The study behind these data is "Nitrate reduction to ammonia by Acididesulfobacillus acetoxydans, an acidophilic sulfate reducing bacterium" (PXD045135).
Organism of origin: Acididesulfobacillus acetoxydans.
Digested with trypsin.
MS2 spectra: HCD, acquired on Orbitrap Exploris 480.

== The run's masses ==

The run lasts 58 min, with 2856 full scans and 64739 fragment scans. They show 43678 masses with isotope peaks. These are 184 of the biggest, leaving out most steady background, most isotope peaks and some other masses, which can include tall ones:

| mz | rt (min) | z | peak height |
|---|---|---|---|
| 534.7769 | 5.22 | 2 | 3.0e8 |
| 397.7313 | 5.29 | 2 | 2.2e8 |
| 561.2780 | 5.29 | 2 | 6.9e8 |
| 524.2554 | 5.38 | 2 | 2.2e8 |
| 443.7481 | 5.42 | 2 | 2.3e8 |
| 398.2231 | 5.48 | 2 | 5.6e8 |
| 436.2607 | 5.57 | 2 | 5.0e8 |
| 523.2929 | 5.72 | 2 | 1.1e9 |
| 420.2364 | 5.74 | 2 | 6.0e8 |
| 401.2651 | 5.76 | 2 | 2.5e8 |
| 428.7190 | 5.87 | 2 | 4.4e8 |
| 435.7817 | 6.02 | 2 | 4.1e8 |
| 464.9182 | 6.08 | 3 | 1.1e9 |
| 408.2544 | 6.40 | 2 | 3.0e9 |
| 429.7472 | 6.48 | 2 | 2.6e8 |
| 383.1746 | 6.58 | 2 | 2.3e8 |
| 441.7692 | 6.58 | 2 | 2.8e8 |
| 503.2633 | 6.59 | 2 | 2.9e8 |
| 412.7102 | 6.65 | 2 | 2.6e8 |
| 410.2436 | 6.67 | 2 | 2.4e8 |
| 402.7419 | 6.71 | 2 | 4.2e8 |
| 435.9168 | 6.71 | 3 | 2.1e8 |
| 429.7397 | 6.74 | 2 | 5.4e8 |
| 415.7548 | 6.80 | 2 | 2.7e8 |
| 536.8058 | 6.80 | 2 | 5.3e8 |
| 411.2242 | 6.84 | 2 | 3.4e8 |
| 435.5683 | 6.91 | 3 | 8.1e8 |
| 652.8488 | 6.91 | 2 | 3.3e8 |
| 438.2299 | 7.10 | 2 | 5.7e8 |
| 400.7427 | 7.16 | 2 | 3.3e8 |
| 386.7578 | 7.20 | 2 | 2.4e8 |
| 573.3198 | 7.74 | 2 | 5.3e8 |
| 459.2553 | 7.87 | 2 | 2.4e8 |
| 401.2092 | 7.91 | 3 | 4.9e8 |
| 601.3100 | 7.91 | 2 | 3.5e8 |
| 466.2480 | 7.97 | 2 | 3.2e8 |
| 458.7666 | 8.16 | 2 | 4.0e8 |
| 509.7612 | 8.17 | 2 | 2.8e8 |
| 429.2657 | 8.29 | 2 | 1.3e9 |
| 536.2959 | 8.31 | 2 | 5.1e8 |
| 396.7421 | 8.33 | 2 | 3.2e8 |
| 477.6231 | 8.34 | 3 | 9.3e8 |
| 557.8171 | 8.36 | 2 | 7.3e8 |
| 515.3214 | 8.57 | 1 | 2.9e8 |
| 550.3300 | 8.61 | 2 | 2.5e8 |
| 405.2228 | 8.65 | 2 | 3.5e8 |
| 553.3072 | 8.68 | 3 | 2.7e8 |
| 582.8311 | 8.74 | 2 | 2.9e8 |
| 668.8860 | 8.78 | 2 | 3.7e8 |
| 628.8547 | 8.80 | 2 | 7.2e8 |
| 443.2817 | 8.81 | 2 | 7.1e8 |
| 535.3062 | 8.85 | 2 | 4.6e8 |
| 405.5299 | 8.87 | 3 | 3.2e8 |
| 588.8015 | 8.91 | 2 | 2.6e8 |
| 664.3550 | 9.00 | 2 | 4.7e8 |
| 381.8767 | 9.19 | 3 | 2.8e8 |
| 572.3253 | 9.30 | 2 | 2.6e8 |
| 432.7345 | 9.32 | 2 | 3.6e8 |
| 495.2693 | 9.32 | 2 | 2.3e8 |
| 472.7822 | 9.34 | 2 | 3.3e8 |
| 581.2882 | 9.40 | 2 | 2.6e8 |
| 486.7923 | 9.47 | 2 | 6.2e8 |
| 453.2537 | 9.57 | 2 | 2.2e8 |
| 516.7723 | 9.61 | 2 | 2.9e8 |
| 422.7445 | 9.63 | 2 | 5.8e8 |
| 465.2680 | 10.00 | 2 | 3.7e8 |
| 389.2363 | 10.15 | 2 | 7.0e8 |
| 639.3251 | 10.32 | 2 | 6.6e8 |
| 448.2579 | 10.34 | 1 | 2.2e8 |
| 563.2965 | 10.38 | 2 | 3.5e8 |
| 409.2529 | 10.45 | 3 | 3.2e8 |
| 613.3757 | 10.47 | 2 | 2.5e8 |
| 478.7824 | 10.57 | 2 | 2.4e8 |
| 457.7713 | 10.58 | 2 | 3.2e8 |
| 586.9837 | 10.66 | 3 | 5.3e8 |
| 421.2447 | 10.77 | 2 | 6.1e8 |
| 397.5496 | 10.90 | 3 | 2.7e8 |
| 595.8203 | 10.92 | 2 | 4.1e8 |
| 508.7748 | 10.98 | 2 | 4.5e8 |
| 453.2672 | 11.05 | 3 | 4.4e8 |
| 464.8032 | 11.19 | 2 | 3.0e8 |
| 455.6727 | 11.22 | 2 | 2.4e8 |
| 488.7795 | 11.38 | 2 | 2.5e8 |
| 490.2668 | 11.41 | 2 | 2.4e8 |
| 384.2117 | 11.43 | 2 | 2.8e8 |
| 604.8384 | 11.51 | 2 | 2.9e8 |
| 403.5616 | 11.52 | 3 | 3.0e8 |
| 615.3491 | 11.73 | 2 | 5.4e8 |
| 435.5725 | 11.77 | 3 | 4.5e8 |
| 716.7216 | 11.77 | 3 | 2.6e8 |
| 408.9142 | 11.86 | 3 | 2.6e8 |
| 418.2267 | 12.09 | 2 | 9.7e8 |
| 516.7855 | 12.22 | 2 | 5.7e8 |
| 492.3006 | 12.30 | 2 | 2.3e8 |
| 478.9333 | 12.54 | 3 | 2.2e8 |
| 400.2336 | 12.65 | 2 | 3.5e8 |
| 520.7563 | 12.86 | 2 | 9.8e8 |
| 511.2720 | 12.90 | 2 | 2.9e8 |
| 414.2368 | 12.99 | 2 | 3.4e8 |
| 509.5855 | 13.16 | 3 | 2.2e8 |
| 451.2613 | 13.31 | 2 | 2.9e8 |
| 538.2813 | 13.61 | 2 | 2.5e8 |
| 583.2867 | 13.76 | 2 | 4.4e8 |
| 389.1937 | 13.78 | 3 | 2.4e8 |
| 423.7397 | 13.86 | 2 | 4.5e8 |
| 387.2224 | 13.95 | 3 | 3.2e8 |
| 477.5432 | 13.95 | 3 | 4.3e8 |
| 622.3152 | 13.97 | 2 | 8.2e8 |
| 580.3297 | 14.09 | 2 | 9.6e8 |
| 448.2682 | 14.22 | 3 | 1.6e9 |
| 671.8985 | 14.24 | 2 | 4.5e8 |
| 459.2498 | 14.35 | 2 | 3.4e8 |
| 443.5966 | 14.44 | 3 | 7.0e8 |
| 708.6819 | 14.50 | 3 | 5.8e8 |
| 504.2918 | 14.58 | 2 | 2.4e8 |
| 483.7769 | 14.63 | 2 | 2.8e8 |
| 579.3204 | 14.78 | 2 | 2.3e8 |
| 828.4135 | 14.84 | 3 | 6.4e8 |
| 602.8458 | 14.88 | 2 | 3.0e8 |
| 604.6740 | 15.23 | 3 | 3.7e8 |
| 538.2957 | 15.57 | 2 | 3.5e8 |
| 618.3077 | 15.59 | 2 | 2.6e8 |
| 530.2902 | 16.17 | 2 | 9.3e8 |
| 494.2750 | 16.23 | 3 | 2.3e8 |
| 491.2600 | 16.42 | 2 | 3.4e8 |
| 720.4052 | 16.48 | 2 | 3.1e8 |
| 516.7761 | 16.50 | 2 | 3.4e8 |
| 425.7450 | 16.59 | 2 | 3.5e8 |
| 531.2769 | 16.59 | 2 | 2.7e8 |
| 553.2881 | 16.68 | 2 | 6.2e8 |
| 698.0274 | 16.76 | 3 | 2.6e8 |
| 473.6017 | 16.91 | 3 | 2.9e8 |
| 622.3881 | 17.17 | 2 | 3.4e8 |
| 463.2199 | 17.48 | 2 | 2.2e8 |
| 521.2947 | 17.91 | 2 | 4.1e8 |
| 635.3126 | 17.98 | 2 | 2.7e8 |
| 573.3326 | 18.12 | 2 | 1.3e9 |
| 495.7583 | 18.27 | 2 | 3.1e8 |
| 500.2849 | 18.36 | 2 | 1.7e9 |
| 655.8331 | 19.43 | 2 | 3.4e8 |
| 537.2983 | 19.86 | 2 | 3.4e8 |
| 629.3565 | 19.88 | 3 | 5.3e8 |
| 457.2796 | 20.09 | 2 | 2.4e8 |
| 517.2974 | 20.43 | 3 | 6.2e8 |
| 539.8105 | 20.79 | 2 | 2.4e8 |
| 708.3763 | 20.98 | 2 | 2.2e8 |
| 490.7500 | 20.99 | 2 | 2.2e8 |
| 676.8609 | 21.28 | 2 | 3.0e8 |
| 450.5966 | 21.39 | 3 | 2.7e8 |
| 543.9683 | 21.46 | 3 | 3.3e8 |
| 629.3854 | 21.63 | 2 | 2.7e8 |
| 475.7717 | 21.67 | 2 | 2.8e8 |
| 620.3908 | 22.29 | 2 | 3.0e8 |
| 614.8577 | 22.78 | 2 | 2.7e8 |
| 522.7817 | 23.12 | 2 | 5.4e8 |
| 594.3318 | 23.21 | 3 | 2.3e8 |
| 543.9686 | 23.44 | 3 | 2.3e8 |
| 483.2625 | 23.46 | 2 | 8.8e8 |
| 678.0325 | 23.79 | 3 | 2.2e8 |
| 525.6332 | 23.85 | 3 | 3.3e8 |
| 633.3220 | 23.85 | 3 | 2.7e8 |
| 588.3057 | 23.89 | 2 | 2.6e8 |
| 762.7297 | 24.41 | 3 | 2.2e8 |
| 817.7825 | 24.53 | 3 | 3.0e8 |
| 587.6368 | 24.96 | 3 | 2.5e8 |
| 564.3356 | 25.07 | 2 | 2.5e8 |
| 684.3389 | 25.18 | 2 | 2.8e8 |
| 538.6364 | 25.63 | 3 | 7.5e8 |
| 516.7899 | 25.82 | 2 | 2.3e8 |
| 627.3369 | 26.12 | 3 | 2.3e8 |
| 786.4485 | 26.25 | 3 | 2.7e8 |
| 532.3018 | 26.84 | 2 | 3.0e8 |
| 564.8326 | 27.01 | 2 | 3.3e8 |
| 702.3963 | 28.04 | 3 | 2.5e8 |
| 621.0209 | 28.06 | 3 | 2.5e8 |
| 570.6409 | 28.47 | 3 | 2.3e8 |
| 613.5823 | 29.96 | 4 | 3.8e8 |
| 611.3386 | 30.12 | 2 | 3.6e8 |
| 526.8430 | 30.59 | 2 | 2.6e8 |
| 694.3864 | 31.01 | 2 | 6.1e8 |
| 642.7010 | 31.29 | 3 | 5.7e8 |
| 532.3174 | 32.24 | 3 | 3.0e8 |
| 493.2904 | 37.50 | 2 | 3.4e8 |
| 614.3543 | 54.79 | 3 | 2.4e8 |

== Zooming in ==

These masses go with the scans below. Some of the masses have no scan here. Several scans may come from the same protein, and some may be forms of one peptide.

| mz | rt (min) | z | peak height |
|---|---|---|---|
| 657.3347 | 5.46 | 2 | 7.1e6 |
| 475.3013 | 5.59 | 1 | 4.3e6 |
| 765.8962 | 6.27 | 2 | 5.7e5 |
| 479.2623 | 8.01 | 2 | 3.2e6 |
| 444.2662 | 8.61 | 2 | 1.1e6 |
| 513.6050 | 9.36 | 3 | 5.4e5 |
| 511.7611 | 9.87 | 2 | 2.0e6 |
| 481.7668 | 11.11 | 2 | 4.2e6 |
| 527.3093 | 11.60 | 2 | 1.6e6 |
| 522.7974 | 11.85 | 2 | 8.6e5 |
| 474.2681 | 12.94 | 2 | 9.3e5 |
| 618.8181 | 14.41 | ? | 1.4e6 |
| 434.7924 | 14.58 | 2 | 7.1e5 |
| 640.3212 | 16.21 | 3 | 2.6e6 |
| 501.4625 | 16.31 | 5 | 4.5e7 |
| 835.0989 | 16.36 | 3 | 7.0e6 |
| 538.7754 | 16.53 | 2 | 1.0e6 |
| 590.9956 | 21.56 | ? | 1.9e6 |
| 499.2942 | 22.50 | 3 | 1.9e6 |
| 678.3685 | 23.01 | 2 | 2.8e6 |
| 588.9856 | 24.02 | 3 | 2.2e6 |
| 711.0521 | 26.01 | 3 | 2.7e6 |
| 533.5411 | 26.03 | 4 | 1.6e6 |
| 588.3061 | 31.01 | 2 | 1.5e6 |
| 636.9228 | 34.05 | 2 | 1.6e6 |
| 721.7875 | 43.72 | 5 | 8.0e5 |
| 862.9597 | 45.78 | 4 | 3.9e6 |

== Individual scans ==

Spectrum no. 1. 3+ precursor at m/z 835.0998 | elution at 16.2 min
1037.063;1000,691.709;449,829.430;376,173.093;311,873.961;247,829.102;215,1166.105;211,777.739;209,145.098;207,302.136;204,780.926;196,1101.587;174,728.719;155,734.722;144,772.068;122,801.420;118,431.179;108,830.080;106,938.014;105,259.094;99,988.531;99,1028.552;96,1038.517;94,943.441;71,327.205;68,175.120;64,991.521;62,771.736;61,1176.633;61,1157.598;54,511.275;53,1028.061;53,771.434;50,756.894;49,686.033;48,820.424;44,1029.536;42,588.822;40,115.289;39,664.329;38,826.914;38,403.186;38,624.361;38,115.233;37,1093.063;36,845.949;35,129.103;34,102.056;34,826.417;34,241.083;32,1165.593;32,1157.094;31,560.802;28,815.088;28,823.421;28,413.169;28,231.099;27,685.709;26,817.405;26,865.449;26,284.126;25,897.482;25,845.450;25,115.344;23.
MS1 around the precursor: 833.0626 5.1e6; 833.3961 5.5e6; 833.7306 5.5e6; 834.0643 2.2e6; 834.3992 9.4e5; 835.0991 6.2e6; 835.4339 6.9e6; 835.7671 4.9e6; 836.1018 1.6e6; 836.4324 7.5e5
Shortlist:
- TAEEPTKGELRDGKGYFLHAGAR (firm)
From: Uncharacterized protein (DEACI_0572, A0A8S0VVP9)
Assignments: 102.06 -> Imm-E | 145.10 -> a2 | 173.09 -> b2 | 175.12 -> y1 | 231.10 -> int(EE-CO) | 241.08 -> int(EE-H2O) | 259.09 -> int(EE) | 284.13 -> b3-H2O | 302.14 -> b3 | 327.21 -> int(PTK) | 403.19 -> a4 | 413.17 -> b4-H2O | 431.18 -> b4 | 511.28 -> y5 | 588.82 -> y11++ | 624.36 -> y6 | 664.33 -> b12++ | 734.72 -> y20+++ | 756.89 -> b14++ | 771.43 -> y7 | 777.74 -> y21+++ | 780.93 -> y14++ | 801.42 -> y22+++ | 829.10 -> parent-H2O+++ | 829.43 -> parent-NH3+++ | 845.45 -> y15++ | 845.95 -> y15++ M+1 | 865.45 -> y16-NH3++ | 873.96 -> y16++ | 938.01 -> y17++ | 943.44 -> b9 | 988.53 -> y18++ | 991.52 -> y9 | 1028.06 -> y19-H2O++ | 1028.55 -> y19-NH3++ | 1037.06 -> y19++ | 1038.52 -> b10-H2O | 1093.06 -> y20-NH3++ | 1101.59 -> y20++ | 1157.09 -> y21-H2O++ | 1157.60 -> y21-NH3++ | 1166.11 -> y21++ | 1176.63 -> y11

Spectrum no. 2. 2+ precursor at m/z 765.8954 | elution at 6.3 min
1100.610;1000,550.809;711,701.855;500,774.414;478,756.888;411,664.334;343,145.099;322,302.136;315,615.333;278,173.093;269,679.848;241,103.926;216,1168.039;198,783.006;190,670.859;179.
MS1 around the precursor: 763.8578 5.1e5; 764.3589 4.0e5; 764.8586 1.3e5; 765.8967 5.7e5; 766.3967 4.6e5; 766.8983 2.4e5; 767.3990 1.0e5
Compared with scan 1, this peptide measures about 972.50 Da lighter. The peaks in common include scan 1's b2, b3 and b12++. Moved by the same mass, divided by the ion's charge: scan 1's y19++ to 550.81 (y10++ here), y20++ to 615.33 (y11++ here), y21++ to 679.85 (y12++ here).
Shortlist:
- TAEEPTKGELRDGK (good)
From: Uncharacterized protein (DEACI_0572, A0A8S0VVP9)
Assignments: 145.10 -> a2 | 173.09 -> b2 | 302.14 -> b3 | 550.81 -> y10++ | 615.33 -> y11++ | 664.33 -> b12++ | 679.85 -> y12++ | 756.89 -> parent-H2O++ | 774.41 -> y7 | 1100.61 -> y10

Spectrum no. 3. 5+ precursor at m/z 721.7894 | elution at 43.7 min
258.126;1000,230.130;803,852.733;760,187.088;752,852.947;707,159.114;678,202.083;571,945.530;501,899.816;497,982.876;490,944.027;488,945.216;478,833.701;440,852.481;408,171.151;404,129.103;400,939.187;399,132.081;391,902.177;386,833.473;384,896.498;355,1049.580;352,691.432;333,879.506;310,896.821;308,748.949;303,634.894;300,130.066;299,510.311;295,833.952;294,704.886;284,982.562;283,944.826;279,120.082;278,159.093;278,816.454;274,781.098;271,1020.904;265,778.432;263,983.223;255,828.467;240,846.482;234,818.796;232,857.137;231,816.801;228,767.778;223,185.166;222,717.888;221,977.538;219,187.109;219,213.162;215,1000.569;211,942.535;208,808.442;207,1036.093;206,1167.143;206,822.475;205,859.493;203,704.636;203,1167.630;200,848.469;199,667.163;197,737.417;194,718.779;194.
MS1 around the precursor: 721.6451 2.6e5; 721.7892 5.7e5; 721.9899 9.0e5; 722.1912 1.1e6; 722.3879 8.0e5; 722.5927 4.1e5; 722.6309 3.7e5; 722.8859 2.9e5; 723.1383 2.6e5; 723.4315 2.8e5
Shortlist:
- AWSNSNLQQEFTKAIENFDIGKTNTIPLIRR (good)
From: Uncharacterized protein (DEACI_0572, A0A8S0VVP9)
Assignments: 120.08 -> Imm-F | 159.09 -> Imm-W | 230.13 -> a2 | 258.13 -> b2 | 634.89 -> y11++ | 691.43 -> y12++ | 748.95 -> y13++ | 816.45 -> y21+++ | 822.48 -> y14++ | 859.49 -> y22+++ | 879.51 -> y15++ | 902.18 -> y23+++ | 944.03 -> y16++ | 982.56 -> y25+++ | 1000.57 -> y17++ | 1036.09 -> y18++ | 1049.58 -> y27+++

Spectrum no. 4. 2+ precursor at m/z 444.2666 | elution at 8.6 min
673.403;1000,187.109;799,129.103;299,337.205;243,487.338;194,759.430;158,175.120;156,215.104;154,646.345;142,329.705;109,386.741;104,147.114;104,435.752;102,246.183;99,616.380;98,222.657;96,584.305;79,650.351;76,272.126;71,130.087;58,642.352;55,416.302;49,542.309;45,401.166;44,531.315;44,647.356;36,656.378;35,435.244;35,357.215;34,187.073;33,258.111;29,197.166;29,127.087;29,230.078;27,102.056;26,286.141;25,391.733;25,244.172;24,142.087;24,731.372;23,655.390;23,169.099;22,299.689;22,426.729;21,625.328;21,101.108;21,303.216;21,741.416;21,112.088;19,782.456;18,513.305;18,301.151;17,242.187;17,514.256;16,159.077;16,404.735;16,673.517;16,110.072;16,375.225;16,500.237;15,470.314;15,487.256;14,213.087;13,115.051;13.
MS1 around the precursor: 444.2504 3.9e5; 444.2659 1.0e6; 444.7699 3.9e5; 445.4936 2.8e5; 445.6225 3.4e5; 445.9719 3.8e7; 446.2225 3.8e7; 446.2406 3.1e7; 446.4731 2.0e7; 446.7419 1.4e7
Shortlist:
- KLDGVEVK (firm)
From: AMP-dependent synthetase/ligase (DEACI_1319, A0A8S0XB22)
Assignments: 101.11 -> a1 | 102.06 -> Imm-E | 129.10 -> y1-H2O | 130.09 -> y1-NH3 | 147.11 -> y1 | 242.19 -> b2 | 246.18 -> y2 | 357.22 -> b3 | 375.23 -> y3 | 435.75 -> parent-NH3++ | 513.31 -> b5 | 531.32 -> y5 | 625.33 -> b6-NH3 | 642.35 -> b6 | 646.35 -> y6 | 741.42 -> b7 | 759.43 -> y7
Apparently also in the isolation window: DVGEALKR/2 at m/z 444.25, with 175.12 -> y1 | 215.10 -> b2 | 272.13 -> b3 | 303.22 -> y2 | 401.17 -> b4 | 416.30 -> y3 | 487.34 -> y4 | 616.38 -> y5 | 673.40 -> y6

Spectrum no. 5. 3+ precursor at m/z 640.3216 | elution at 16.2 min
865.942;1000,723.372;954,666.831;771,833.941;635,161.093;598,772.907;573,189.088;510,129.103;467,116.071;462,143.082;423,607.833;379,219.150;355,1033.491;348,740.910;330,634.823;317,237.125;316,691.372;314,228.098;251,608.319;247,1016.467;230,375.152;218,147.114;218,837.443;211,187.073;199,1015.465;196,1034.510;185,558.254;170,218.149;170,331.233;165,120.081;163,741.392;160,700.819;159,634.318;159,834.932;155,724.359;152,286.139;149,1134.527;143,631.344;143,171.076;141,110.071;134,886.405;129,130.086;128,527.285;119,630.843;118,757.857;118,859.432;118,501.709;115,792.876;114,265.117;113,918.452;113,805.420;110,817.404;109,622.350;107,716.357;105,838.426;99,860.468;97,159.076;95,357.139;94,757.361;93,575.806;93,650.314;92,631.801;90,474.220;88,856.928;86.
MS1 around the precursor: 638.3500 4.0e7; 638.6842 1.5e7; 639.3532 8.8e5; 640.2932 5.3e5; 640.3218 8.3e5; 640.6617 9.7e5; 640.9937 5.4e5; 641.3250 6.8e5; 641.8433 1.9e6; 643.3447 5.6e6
Shortlist:
- STGEVLGM[+15.9949]DRNFGHALAK (good)
From: Carbamoyl phosphate synthase large chain (carB, A0A8S0X3P5)
Assignments: 110.07 -> Imm-H | 120.08 -> Imm-F | 129.10 -> y1-H2O | 130.09 -> y1-NH3 | 147.11 -> y1 | 159.08 -> int(TG) | 161.09 -> a2 | 171.08 -> b2-H2O | 187.07 -> int(GE) | 189.09 -> b2 | 218.15 -> y2 | 228.10 -> b3-H2O | 286.14 -> int(GEV) | 331.23 -> y3 | 357.14 -> b4-H2O | 375.15 -> b4 | 474.22 -> b5 | 634.32 -> parent-H2O+++ | 666.83 -> y12++ | 691.37 -> y13-CH4SO++ | 723.37 -> y13++ | 740.91 -> y14-CH4SO++ | 772.91 -> y14++ | 833.94 -> y16-CH4SO++ | 856.93 -> y16-H2O++ | 865.94 -> y16++

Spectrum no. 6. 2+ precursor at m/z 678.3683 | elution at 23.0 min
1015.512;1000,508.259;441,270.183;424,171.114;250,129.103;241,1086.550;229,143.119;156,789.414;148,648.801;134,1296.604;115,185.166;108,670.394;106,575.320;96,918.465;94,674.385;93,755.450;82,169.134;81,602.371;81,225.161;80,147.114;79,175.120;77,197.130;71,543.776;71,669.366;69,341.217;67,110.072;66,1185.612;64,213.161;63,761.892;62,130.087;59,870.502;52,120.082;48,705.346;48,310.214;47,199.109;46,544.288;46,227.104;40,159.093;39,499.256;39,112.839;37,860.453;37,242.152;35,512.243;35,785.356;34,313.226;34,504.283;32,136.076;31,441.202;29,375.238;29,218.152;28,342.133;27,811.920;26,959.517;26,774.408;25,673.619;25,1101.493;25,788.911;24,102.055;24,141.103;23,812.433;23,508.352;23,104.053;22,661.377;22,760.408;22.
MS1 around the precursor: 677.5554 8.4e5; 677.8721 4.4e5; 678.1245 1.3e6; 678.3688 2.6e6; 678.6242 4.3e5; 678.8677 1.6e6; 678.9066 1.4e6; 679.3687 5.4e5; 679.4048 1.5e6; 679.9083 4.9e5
Shortlist:
- GIVAPEDVAEVTR (firm)
From: Selenide, water dikinase (selD, A0A8S0VYD3)
Assignments: 102.06 -> Imm-E | 143.12 -> a2 | 171.11 -> b2 | 175.12 -> y1 | 185.17 -> int(IV-CO) | 199.11 -> int(PE-CO) | 213.16 -> int(IV) | 227.10 -> int(PE) | 270.18 -> b3 | 313.23 -> a4 | 341.22 -> b4 | 342.13 -> int(PED) | 375.24 -> y3 | 441.20 -> int(PEDV) | 499.26 -> y9-H2O++ | 504.28 -> y4 | 508.26 -> y9++ | 543.78 -> y10++ | 575.32 -> y5 | 669.37 -> parent-H2O++ | 674.39 -> y6 | 789.41 -> y7 | 918.47 -> y8 | 1015.51 -> y9 | 1086.55 -> y10 | 1185.61 -> y11

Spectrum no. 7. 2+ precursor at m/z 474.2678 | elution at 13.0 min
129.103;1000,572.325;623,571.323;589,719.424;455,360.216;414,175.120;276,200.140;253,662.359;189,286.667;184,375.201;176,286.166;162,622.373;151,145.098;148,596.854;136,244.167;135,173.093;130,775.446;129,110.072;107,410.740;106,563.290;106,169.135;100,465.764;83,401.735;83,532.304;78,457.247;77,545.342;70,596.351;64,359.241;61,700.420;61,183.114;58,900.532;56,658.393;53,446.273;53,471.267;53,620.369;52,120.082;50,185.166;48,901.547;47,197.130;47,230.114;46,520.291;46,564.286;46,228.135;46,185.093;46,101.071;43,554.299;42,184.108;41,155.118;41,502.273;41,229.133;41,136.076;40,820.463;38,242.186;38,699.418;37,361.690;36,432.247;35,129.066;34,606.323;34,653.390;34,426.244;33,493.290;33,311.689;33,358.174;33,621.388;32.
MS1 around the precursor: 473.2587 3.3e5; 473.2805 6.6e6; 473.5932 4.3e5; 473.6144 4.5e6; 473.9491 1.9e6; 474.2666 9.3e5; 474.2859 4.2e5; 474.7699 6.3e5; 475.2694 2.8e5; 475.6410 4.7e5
Shortlist:
- TAIVMSTPK (good)
From: AsnC-type helix-turn-helix domain protein (DEACI_1877, A0A8S0WNC4)
Assignments: 129.10 -> y1-H2O | 145.10 -> a2 | 173.09 -> b2 | 244.17 -> y2 | 432.25 -> y4 | 563.29 -> y5 | 662.36 -> y6 | 775.45 -> y7

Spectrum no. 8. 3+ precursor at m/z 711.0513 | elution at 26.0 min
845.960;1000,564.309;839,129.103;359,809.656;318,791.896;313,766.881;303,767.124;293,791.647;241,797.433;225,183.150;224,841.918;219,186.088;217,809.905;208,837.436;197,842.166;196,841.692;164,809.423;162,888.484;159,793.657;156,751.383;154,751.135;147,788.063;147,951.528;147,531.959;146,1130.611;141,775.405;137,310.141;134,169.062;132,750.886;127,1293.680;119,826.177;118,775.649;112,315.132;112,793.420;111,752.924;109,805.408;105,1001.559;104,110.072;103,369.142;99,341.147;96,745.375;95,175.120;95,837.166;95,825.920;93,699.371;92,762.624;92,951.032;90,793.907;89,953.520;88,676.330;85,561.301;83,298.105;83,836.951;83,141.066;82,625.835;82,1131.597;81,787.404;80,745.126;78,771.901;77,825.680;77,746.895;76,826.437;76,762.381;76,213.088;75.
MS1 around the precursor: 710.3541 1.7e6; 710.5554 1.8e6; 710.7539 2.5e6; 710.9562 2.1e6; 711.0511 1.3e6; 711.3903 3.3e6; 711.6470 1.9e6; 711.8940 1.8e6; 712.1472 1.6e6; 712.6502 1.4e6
Shortlist:
- ETPIPPVFPEHVIDASARR (good)
From: AsnC-type helix-turn-helix domain protein (DEACI_1877, A0A8S0WNC4)
Assignments: 110.07 -> Imm-H | 175.12 -> y1 | 213.09 -> b2-H2O | 310.14 -> b3-H2O | 625.84 -> y11++ | 699.37 -> y12++ | 797.43 -> y14++ | 836.95 -> y15-H2O++ | 845.96 -> y15++ | 951.03 -> y17++ | 951.53 -> y17++ M+1 | 1001.56 -> y18++
Apparently also in the isolation window: KYEILVDSIEGR/2 at m/z 711.39, with 561.30 -> y5 | 676.33 -> y6 | 888.48 -> y8 | 1130.61 -> y10 | 1293.68 -> y11

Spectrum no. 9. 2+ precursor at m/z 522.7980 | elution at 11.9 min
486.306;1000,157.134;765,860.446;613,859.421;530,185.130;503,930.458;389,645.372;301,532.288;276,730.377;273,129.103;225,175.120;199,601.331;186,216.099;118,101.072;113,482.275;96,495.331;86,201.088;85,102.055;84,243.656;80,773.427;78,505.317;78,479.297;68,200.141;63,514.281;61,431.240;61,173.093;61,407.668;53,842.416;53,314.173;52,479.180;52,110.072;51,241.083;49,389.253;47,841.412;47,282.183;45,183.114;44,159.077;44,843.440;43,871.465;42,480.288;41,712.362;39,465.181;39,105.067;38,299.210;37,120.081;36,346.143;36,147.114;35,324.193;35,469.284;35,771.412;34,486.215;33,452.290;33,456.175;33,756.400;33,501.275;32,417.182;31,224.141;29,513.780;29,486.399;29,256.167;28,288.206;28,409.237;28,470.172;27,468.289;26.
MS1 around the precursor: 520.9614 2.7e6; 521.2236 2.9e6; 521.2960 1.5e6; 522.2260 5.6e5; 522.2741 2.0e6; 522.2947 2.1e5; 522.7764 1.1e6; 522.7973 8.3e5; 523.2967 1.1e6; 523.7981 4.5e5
Shortlist:
- AISQLTANAR (firm)
From: AsnC-type helix-turn-helix domain protein (DEACI_1877, A0A8S0WNC4)
Assignments: 101.07 -> Imm-Q | 157.13 -> a2 | 175.12 -> y1 | 185.13 -> b2 | 431.24 -> y4 | 514.28 -> parent-NH3++ | 532.29 -> y5 | 645.37 -> y6 | 756.40 -> y7-NH3 | 773.43 -> y7 | 843.44 -> y8-NH3
Apparently also in the isolation window: LAEEDPTIR/2 at m/z 522.27, with 288.21 -> y2 | 314.17 -> b3 | 389.25 -> y3 | 486.31 -> y4 | 601.33 -> y5 | 730.38 -> y6 | 859.42 -> y7 | 930.46 -> y8

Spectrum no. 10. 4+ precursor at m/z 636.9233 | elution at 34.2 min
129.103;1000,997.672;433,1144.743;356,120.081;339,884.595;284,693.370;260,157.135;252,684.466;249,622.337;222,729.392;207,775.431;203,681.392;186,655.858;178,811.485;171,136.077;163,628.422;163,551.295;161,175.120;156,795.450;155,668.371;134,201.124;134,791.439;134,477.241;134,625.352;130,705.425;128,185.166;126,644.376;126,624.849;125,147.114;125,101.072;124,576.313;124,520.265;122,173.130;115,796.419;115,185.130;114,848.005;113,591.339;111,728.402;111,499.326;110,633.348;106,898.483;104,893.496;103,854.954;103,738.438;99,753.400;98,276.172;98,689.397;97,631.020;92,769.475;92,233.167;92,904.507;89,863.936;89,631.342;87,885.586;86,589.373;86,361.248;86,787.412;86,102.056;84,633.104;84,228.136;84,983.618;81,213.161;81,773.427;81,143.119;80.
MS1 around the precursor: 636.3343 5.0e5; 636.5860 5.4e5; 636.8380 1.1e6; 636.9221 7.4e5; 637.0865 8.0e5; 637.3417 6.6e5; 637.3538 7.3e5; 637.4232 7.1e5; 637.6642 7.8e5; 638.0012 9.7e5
Shortlist: not identified

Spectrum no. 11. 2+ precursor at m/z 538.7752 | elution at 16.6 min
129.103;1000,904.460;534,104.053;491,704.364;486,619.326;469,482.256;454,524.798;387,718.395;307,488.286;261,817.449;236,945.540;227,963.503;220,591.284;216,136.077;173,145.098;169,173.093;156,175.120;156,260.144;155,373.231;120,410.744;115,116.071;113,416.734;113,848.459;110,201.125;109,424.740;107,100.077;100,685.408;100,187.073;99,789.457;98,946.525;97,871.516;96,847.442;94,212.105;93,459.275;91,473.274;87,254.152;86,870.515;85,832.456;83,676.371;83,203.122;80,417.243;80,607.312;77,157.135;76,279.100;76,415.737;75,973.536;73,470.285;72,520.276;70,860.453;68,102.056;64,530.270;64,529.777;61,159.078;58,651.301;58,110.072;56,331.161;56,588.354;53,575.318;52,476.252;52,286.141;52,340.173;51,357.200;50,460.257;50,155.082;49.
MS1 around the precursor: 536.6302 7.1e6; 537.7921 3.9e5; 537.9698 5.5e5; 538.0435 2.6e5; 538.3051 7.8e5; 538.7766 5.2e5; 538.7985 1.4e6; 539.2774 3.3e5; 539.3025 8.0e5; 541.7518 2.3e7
Shortlist:
- ATGEVMALER (firm)
From: Carbamoyl phosphate synthase large chain (carB, A0A8S0X3P5)
Assignments: 102.06 -> Imm-E | 104.05 -> Imm-M | 145.10 -> a2 | 155.08 -> b2-H2O | 173.09 -> b2 | 175.12 -> y1 | 212.11 -> b3-H2O | 286.14 -> int(GEV) | 417.24 -> y3 | 488.29 -> y4 | 529.78 -> parent-H2O++ | 619.33 -> y5 | 718.40 -> y6 | 847.44 -> y7 | 904.46 -> y8

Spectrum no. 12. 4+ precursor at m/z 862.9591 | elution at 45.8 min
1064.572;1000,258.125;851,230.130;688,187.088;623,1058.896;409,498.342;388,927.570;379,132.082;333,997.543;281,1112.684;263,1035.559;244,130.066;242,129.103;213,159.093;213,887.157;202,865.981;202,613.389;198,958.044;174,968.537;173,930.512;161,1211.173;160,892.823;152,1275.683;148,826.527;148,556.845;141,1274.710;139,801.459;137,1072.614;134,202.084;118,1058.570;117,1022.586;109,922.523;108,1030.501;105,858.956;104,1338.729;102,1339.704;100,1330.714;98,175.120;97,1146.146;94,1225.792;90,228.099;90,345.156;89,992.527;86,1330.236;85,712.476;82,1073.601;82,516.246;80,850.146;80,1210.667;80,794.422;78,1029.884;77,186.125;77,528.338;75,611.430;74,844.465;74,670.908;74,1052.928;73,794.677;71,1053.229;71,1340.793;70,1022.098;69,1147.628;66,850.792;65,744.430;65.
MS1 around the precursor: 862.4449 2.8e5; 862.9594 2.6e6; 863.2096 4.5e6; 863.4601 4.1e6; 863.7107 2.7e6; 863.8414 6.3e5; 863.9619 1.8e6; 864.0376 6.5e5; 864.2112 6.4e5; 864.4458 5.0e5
Compared with scan 3, the neutral mass is about 156.10 Da lighter. Shared peaks include scan 3's b2. Moved by the same mass, divided by the ion's charge: that scan's y11++ to 556.85 (y10++ here), y12++ to 613.39 (y11++ here), y13++ to 670.91 (y12++ here), y14++ to 744.43 (y13++ here), y15++ to 801.46 (y14++ here).
Shortlist:
- AWSNSNLQQEFTKAIENFDIGKTNTIPLIR (firm)
From: Uncharacterized protein (DEACI_0572, A0A8S0VVP9)
Assignments: 159.09 -> Imm-W | 175.12 -> y1 | 186.13 -> int(GK) | 202.08 -> int(SN) | 230.13 -> a2 | 258.13 -> b2 | 345.16 -> b3 | 498.34 -> y4 | 528.34 -> y9++ | 556.85 -> y10++ | 611.43 -> y5 | 613.39 -> y11++ | 670.91 -> y12++ | 712.48 -> y6 | 744.43 -> y13++ | 801.46 -> y14++ | 826.53 -> y7 | 850.15 -> y22+++ | 865.98 -> y15++ | 892.82 -> y23+++ | 922.52 -> y16++ | 927.57 -> y8 | 930.51 -> y24+++ | 958.04 -> y17++ | 968.54 -> y25+++ | 997.54 -> y26+++ | 1022.10 -> y18++ | 1035.56 -> y27+++ | 1064.57 -> y28+++ | 1072.61 -> y19++ | 1112.68 -> y10 | 1146.15 -> y20++ | 1210.67 -> y21++ | 1211.17 -> y21++ M+1 | 1274.71 -> y22++ | 1338.73 -> y23++ | 1340.79 -> y12

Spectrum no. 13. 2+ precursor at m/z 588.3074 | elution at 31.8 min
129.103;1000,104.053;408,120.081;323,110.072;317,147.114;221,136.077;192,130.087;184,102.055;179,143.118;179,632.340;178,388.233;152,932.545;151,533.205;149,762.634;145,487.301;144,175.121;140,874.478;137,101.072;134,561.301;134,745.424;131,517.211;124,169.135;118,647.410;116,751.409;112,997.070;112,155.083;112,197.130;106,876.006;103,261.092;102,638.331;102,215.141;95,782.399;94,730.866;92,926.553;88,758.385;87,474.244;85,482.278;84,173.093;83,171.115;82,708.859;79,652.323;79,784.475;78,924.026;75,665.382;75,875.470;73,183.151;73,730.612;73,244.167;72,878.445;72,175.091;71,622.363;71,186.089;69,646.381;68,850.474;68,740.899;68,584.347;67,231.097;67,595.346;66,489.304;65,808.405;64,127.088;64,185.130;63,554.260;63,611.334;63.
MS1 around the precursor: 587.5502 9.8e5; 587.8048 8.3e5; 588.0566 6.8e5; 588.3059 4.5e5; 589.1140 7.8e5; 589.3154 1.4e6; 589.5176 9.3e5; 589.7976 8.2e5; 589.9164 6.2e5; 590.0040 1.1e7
Shortlist:
- GLMELALSADR (good)
From: Methyl-accepting chemotaxis (MCP) signaling domain protein (DEACI_0302, A0A8S0X739)
Assignments: 102.06 -> Imm-E | 104.05 -> Imm-M | 143.12 -> a2 | 171.12 -> b2 | 175.12 -> y1 | 561.30 -> y5 | 632.34 -> y6 | 745.42 -> y7 | 874.48 -> y8
Apparently also in the isolation window: M[+15.9949]QEQITAMELQNLREAIAAHTLSAKK/5 at m/z 589.11, with 147.11 -> y1 | 533.21 -> b4 | 647.41 -> y6 | 784.48 -> y7 | 926.55 -> y9

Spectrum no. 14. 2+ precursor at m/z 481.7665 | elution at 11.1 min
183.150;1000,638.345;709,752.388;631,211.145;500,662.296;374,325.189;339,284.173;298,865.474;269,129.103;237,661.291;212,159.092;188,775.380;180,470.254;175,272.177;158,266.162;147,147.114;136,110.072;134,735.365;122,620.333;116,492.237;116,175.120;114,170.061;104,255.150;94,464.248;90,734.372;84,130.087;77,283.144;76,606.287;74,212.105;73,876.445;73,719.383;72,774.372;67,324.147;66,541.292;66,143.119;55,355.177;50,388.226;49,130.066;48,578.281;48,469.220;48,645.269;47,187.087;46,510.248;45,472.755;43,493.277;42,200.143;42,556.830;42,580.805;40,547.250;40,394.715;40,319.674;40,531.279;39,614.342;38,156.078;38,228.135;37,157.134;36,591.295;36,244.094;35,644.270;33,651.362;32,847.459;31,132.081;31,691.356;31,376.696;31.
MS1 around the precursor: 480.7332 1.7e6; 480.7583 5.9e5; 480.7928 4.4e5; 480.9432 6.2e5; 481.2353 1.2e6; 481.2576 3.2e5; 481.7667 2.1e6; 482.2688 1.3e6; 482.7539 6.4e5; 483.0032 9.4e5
Shortlist:
- PLNPAWHK (firm)
From: Carbamoyl phosphate synthase large chain (carB, A0A8S0X3P5)
Assignments: 110.07 -> Imm-H | 129.10 -> y1-H2O | 130.09 -> y1-NH3 | 147.11 -> y1 | 159.09 -> Imm-W | 183.15 -> a2 | 200.14 -> int(LN-CO) | 211.15 -> b2 | 212.11 -> int(NP) | 228.14 -> int(LN) | 266.16 -> y2-H2O | 283.14 -> int(NPA) | 284.17 -> y2 | 319.67 -> y5++ | 324.15 -> int(WH) | 325.19 -> b3 | 355.18 -> int(PAW) | 376.70 -> y6++ | 469.22 -> int(NPAW) | 470.25 -> y3 | 492.24 -> int(PAWH) | 493.28 -> b5 | 541.29 -> y4 | 638.35 -> y5 | 735.37 -> y6-NH3 | 752.39 -> y6 | 865.47 -> y7

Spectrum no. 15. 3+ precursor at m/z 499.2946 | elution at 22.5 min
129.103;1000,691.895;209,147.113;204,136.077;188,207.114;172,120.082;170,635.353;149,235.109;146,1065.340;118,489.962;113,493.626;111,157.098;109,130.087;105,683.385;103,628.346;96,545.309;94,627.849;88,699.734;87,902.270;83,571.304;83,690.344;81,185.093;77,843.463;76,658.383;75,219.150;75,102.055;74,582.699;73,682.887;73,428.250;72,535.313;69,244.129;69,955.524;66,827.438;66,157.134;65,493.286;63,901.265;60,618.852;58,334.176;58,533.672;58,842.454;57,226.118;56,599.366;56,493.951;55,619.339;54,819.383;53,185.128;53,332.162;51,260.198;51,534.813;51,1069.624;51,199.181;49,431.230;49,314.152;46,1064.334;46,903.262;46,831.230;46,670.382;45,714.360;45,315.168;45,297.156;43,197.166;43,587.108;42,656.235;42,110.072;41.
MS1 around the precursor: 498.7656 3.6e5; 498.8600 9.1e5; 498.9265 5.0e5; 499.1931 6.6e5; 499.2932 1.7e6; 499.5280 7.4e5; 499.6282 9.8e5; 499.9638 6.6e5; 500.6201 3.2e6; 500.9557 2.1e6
Shortlist:
- IADKIIENRNS[-18.0106]LK (fair)
- IADKIIE[-18.0106]NRNSLK (speculative)
Too few site-determining ions to place the modification firmly.
From: Uncharacterized protein (DEACI_0572, A0A8S0VVP9)
Assignments, taking the likeliest candidate: 102.06 -> Imm-E | 129.10 -> y1-H2O | 130.09 -> y1-NH3 | 147.11 -> y1 | 157.13 -> a2 | 185.13 -> b2 | 260.20 -> y2 | 297.16 -> int(NS[-18.0106]L) | 315.17 -> int(ADK) | 428.25 -> b4 | 493.29 -> parent-H2O+++ | 534.81 -> y9++ | 599.37 -> y5 | 682.89 -> y12-H2O++ | 683.39 -> y12-NH3++ | 691.90 -> y12++ | 842.45 -> y7 | 955.52 -> y8

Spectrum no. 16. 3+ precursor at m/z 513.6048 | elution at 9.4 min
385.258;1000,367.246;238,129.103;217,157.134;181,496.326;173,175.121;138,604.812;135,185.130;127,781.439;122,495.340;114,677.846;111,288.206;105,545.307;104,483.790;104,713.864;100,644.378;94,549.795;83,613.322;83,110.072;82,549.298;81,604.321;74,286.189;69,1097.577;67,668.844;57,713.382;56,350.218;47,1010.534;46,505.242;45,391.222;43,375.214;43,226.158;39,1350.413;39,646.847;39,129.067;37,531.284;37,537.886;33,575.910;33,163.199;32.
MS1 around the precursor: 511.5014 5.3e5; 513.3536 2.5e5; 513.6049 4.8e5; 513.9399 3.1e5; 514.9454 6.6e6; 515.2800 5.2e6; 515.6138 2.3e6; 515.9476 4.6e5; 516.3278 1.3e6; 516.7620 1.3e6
Shortlist:
- LAEQSTQHVQEIR (firm)
From: Methyl-accepting chemotaxis (MCP) signaling domain protein (DEACI_0302, A0A8S0X739)
Assignments: 110.07 -> Imm-H | 157.13 -> a2 | 175.12 -> y1 | 185.13 -> b2 | 288.21 -> y2 | 391.22 -> y6++ | 545.31 -> y4 | 549.30 -> y9++ | 549.80 -> y9++ M+1 | 604.32 -> y10-H2O++ | 604.81 -> y10-NH3++ | 613.32 -> y10++ | 644.38 -> y5 | 668.84 -> y11-H2O++ | 677.85 -> y11++ | 781.44 -> y6 | 1010.53 -> y8 | 1097.58 -> y9

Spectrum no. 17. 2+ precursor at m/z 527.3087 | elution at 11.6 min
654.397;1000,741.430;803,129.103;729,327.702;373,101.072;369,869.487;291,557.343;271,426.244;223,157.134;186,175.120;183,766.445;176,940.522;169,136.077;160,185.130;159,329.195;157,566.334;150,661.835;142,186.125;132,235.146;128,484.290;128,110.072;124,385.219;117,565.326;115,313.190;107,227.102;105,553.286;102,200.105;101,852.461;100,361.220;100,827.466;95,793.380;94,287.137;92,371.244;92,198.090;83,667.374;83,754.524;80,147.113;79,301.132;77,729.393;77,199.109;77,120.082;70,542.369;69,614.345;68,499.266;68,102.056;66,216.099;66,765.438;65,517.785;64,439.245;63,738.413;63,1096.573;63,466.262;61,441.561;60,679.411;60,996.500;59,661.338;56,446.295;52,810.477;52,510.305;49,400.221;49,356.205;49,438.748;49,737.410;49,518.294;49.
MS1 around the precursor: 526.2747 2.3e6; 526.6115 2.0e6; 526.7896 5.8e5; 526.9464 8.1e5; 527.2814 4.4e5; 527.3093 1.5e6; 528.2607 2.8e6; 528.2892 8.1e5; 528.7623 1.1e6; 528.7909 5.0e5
Shortlist:
- IAQSPPVSVR (firm)
From: 3-hydroxypropionyl-coenzyme A dehydratase (DEACI_1884, A0A8S0WY10)
Assignments: 101.07 -> Imm-Q | 157.13 -> a2 | 175.12 -> y1 | 185.13 -> b2 | 198.09 -> int(QS-H2O) | 200.11 -> int(AQ) | 216.10 -> int(QS) | 287.14 -> int(AQS) | 313.19 -> b3 | 327.70 -> y6++ | 361.22 -> y3 | 400.22 -> b4 | 426.24 -> y8-H2O++ | 557.34 -> y5 | 654.40 -> y6 | 741.43 -> y7 | 852.46 -> y8-NH3 | 869.49 -> y8 | 940.52 -> y9

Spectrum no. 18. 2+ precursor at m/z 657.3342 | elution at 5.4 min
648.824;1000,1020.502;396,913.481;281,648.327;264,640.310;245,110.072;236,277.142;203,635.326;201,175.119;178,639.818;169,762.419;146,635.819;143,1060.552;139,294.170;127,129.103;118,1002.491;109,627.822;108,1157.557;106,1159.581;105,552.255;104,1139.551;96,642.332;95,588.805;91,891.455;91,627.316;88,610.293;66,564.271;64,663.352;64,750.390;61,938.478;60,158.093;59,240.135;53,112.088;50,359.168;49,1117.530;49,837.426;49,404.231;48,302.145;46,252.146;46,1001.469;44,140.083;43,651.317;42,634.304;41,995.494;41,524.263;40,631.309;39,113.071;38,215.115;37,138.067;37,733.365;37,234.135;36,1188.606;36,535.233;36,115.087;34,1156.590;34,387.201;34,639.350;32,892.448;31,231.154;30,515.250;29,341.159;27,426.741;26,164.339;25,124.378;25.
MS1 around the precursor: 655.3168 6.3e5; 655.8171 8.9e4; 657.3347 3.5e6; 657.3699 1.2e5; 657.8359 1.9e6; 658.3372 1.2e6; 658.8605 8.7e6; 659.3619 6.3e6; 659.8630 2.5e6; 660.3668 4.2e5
Shortlist:
- HREEVVSTGSGR (firm)
From: NAD kinase (nadK, A0A8S0X609)
Assignments: 110.07 -> Imm-H | 112.09 -> Imm-R-NH3 | 158.09 -> y1-NH3 | 175.12 -> y1 | 215.12 -> y2-NH3 | 277.14 -> b2-NH3 | 294.17 -> b2 | 302.15 -> y3-NH3 | 359.17 -> y4-NH3 | 524.26 -> a4 | 535.23 -> b4-NH3 | 552.26 -> b4 | 564.27 -> y6 | 588.81 -> y11++ | 634.30 -> b5-NH3 | 648.33 -> parent-H2O++ | 648.82 -> parent-NH3++ | 651.32 -> b5 | 663.35 -> y7 | 733.37 -> b6-NH3 | 750.39 -> b6 | 762.42 -> y8 | 837.43 -> b7 | 891.46 -> y9 | 938.48 -> b8 | 995.49 -> b9 | 1002.49 -> y10-H2O | 1020.50 -> y10 | 1139.55 -> b11 | 1159.58 -> y11-NH3

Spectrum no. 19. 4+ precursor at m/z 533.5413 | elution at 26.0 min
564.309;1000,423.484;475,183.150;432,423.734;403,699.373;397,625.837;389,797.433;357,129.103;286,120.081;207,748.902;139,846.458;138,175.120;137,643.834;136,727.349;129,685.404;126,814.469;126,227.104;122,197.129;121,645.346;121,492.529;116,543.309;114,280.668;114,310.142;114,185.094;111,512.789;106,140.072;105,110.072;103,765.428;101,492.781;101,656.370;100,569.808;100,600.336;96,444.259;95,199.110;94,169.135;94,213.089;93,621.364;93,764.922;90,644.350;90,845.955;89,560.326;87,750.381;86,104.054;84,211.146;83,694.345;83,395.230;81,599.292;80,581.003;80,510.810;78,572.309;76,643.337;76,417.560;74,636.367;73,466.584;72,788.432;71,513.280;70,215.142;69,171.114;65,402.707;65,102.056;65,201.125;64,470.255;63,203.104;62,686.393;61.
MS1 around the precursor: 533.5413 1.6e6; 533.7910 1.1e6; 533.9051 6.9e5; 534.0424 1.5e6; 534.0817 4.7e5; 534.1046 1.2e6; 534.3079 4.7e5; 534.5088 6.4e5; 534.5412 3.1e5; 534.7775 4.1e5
Same neutral mass as scan 8, at another charge and at about the same time. Shared peaks include scan 8's y1, y11++, y12++, y14++ and y15++.
Shortlist:
- ETPIPPVFPEHVIDASARR (firm)
From: AsnC-type helix-turn-helix domain protein (DEACI_1877, A0A8S0WNC4)
Assignments: 102.06 -> a1 | 110.07 -> Imm-H | 120.08 -> Imm-F | 169.14 -> int(PV-CO) | 171.11 -> int(TP-CO) | 175.12 -> y1 | 183.15 -> int(PI-CO) | 197.13 -> int(PV) | 199.11 -> int(TP) | 203.10 -> a2 | 211.15 -> int(PI) | 213.09 -> b2-H2O | 227.10 -> int(PE) | 280.67 -> y5++ | 310.14 -> b3-H2O | 417.56 -> y11+++ | 444.26 -> y8++ | 466.58 -> y12+++ | 512.79 -> y9++ | 560.33 -> y5 | 564.31 -> y15+++ | 625.84 -> y11++ | 699.37 -> y12++ | 748.90 -> y13++ | 797.43 -> y14++ | 845.96 -> y15++ | 846.46 -> y15++ M+1

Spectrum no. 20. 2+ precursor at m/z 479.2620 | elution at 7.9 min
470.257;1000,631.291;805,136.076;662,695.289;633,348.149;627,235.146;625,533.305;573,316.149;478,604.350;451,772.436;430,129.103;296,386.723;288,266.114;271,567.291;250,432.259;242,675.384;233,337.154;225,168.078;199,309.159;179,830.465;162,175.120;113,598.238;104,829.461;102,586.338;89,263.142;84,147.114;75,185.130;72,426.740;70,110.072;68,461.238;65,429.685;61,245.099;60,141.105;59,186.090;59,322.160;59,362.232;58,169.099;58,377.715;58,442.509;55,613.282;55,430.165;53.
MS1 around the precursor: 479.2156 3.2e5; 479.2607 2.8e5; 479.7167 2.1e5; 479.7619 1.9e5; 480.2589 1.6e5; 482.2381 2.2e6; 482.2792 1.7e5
Shortlist:
- QGPAATGRLS (firm)
From: Methyl-accepting chemotaxis (MCP) signaling domain protein (DEACI_0302, A0A8S0X739)
Assignments: 141.11 -> int(PA-CO) | 168.08 -> b2-H2O | 169.10 -> int(PA) | 186.09 -> b2 | 266.11 -> b3-NH3 | 337.15 -> b4-NH3 | 377.72 -> y8-H2O++ | 386.72 -> y8++ | 426.74 -> b9++ | 432.26 -> y4 | 470.26 -> parent-H2O++ | 533.31 -> y5 | 586.34 -> y6-H2O | 604.35 -> y6 | 675.38 -> y7 | 772.44 -> y8 | 829.46 -> y9

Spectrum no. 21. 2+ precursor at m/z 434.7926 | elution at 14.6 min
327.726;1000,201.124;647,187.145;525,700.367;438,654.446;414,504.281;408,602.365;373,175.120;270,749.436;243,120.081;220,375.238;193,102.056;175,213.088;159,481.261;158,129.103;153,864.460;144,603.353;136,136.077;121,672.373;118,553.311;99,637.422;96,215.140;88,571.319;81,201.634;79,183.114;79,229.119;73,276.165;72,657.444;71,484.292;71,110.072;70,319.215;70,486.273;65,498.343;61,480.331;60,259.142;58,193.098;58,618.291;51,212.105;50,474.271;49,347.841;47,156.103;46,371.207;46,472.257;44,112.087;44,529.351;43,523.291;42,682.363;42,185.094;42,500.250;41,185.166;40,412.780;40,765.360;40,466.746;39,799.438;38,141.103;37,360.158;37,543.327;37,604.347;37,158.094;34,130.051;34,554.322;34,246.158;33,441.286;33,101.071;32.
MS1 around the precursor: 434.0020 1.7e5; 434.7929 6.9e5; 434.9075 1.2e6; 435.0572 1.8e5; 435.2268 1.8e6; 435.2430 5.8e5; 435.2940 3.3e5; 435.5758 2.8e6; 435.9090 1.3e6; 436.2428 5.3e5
Shortlist: no peptide assigned

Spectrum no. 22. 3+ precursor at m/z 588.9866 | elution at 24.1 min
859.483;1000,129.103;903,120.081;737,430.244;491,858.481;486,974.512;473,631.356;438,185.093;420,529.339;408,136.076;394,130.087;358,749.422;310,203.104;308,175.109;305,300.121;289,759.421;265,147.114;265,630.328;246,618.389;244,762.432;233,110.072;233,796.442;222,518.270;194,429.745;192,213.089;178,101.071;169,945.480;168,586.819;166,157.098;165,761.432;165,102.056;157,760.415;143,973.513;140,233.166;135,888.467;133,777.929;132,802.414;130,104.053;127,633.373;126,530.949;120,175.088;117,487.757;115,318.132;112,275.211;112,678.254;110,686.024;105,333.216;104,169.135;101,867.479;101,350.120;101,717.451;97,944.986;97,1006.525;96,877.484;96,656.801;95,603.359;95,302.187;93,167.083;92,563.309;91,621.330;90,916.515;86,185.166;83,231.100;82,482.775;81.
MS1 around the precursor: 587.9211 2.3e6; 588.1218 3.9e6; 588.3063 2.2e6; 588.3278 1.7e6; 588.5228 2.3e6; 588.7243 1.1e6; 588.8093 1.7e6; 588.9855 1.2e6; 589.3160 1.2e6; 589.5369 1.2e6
Shortlist:
- VRDFLQEQGYPVSVK (firm)
From: RNase adapter protein RapZ [rapZ] (DEACI_0317, A0A8S0X315)
Assignments: 101.07 -> Imm-Q | 102.06 -> Imm-E | 120.08 -> Imm-F | 129.10 -> y1-H2O | 130.09 -> y1-NH3 | 136.08 -> Imm-Y | 147.11 -> y1 | 333.22 -> y3 | 430.24 -> y8-H2O++ | 518.27 -> b4 | 529.34 -> y5 | 631.36 -> b5 | 749.42 -> y7 | 759.42 -> b6 | 859.48 -> y8-H2O | 877.48 -> y8 | 888.47 -> b7 | 1006.53 -> y9
Apparently also in the isolation window: TTDPGALEMLK/2 at m/z 588.30, with 203.10 -> b2 | 318.13 -> b3 | 633.37 -> y5 | 761.43 -> y7 | 858.48 -> y8 | 973.51 -> y9

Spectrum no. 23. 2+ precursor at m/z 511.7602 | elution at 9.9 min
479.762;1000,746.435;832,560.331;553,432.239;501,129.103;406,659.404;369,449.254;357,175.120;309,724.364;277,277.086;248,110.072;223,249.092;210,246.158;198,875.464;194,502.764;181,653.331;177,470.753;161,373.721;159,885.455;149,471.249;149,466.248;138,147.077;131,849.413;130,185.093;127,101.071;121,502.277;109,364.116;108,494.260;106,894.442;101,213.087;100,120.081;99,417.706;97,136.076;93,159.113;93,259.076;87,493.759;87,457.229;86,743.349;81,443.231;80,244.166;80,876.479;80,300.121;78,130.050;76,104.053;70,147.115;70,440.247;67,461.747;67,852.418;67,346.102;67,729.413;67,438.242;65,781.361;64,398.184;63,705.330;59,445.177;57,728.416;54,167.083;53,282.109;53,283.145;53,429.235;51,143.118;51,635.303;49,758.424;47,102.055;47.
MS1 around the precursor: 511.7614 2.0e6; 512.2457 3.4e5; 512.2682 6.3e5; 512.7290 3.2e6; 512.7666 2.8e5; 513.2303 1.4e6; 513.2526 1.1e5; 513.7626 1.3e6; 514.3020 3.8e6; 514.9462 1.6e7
Shortlist:
- M[+15.9949]ESVKWAR (firm)
From: NTP pyrophosphohydrolase MazG, putative catalytic core (DEACI_2841, A0A8S0X6B9)
Assignments: 102.06 -> Imm-E | 104.05 -> Imm-M | 175.12 -> y1 | 213.09 -> b2-CH4SO | 246.16 -> y2 | 249.09 -> a2 | 259.08 -> b2-H2O | 277.09 -> b2 | 300.12 -> b3-CH4SO | 346.10 -> b3-H2O | 364.12 -> b3 | 373.72 -> y6++ | 429.24 -> y7-H2O++ | 432.24 -> y3 | 438.24 -> y7++ | 445.18 -> b4-H2O | 479.76 -> parent-CH4SO++ | 560.33 -> y4 | 659.40 -> y5 | 728.42 -> y6-H2O | 729.41 -> y6-NH3 | 746.44 -> y6

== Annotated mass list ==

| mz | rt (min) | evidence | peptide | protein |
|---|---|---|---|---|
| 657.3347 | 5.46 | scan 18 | HREEVVSTGSGR | nadK |
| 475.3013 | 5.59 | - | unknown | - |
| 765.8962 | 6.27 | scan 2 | TAEEPTKGELRDGK | Uncharacterized protein (A0A8S0VVP9) |
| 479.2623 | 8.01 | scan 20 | QGPAATGRLS | Methyl-accepting chemotaxis (MCP) signaling domain protein (A0A8S0X739) |
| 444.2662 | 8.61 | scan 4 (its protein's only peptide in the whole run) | KLDGVEVK | AMP-dependent synthetase/ligase (A0A8S0XB22) (rests on one peptide) |
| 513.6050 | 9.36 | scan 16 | LAEQSTQHVQEIR | Methyl-accepting chemotaxis (MCP) signaling domain protein (A0A8S0X739) |
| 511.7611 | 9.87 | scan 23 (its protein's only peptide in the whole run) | M[+15.9949]ESVKWAR | NTP pyrophosphohydrolase MazG, putative catalytic core (A0A8S0X6B9) (rests on one peptide) |
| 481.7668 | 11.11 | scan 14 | PLNPAWHK | carB |
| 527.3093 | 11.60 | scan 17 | IAQSPPVSVR | 3-hydroxypropionyl-coenzyme A dehydratase (A0A8S0WY10) |
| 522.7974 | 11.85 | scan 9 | AISQLTANAR | AsnC-type helix-turn-helix domain protein (A0A8S0WNC4) |
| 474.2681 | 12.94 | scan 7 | TAIVMSTPK | AsnC-type helix-turn-helix domain protein (A0A8S0WNC4) |
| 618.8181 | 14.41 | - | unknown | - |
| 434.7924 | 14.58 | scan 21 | unknown | - |
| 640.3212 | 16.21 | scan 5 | STGEVLGM[+15.9949]DRNFGHALAK | carB |
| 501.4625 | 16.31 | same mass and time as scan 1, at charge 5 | TAEEPTKGELRDGKGYFLHAGAR | Uncharacterized protein (A0A8S0VVP9) |
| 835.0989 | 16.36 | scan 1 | TAEEPTKGELRDGKGYFLHAGAR | Uncharacterized protein (A0A8S0VVP9) |
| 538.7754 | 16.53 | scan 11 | ATGEVMALER | carB |
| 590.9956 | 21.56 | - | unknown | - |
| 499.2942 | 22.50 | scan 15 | IADKIIENRNS[-18.0106]LK (site uncertain) | Uncharacterized protein (A0A8S0VVP9) |
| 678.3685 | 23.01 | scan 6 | GIVAPEDVAEVTR | selD |
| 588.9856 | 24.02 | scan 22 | VRDFLQEQGYPVSVK | RNase adapter protein RapZ [rapZ] (A0A8S0X315) |
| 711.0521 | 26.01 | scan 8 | ETPIPPVFPEHVIDASARR | AsnC-type helix-turn-helix domain protein (A0A8S0WNC4) |
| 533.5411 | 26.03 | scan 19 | ETPIPPVFPEHVIDASARR | AsnC-type helix-turn-helix domain protein (A0A8S0WNC4) |
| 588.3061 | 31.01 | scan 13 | GLMELALSADR | Methyl-accepting chemotaxis (MCP) signaling domain protein (A0A8S0X739) |
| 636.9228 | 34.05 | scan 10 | unknown | - |
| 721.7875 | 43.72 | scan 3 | AWSNSNLQQEFTKAIENFDIGKTNTIPLIRR | Uncharacterized protein (A0A8S0VVP9) |
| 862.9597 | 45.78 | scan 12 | AWSNSNLQQEFTKAIENFDIGKTNTIPLIR | Uncharacterized protein (A0A8S0VVP9) |

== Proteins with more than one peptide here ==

- Scans 1, 2, 3, 12 and 15: 5 peptides of Uncharacterized protein (DEACI_0572, A0A8S0VVP9). These scans cover residues 127-157 and 164-199 of its 203 residues.
- Scans 5, 11 and 14: 3 peptides of Carbamoyl phosphate synthase large chain (carB, A0A8S0X3P5). These scans cover residues 2-9, 378-387 and 906-923 of its 1065 residues.
- Scans 7, 8, 9 and 19: 3 peptides of AsnC-type helix-turn-helix domain protein (DEACI_1877, A0A8S0WNC4). These scans cover residues 8-17 and 133-160 of its 160 residues.
- Scans 13, 16 and 20: 3 peptides of Methyl-accepting chemotaxis (MCP) signaling domain protein (DEACI_0302, A0A8S0X739). These scans cover residues 275-287, 517-527 and 557-566 of its 566 residues.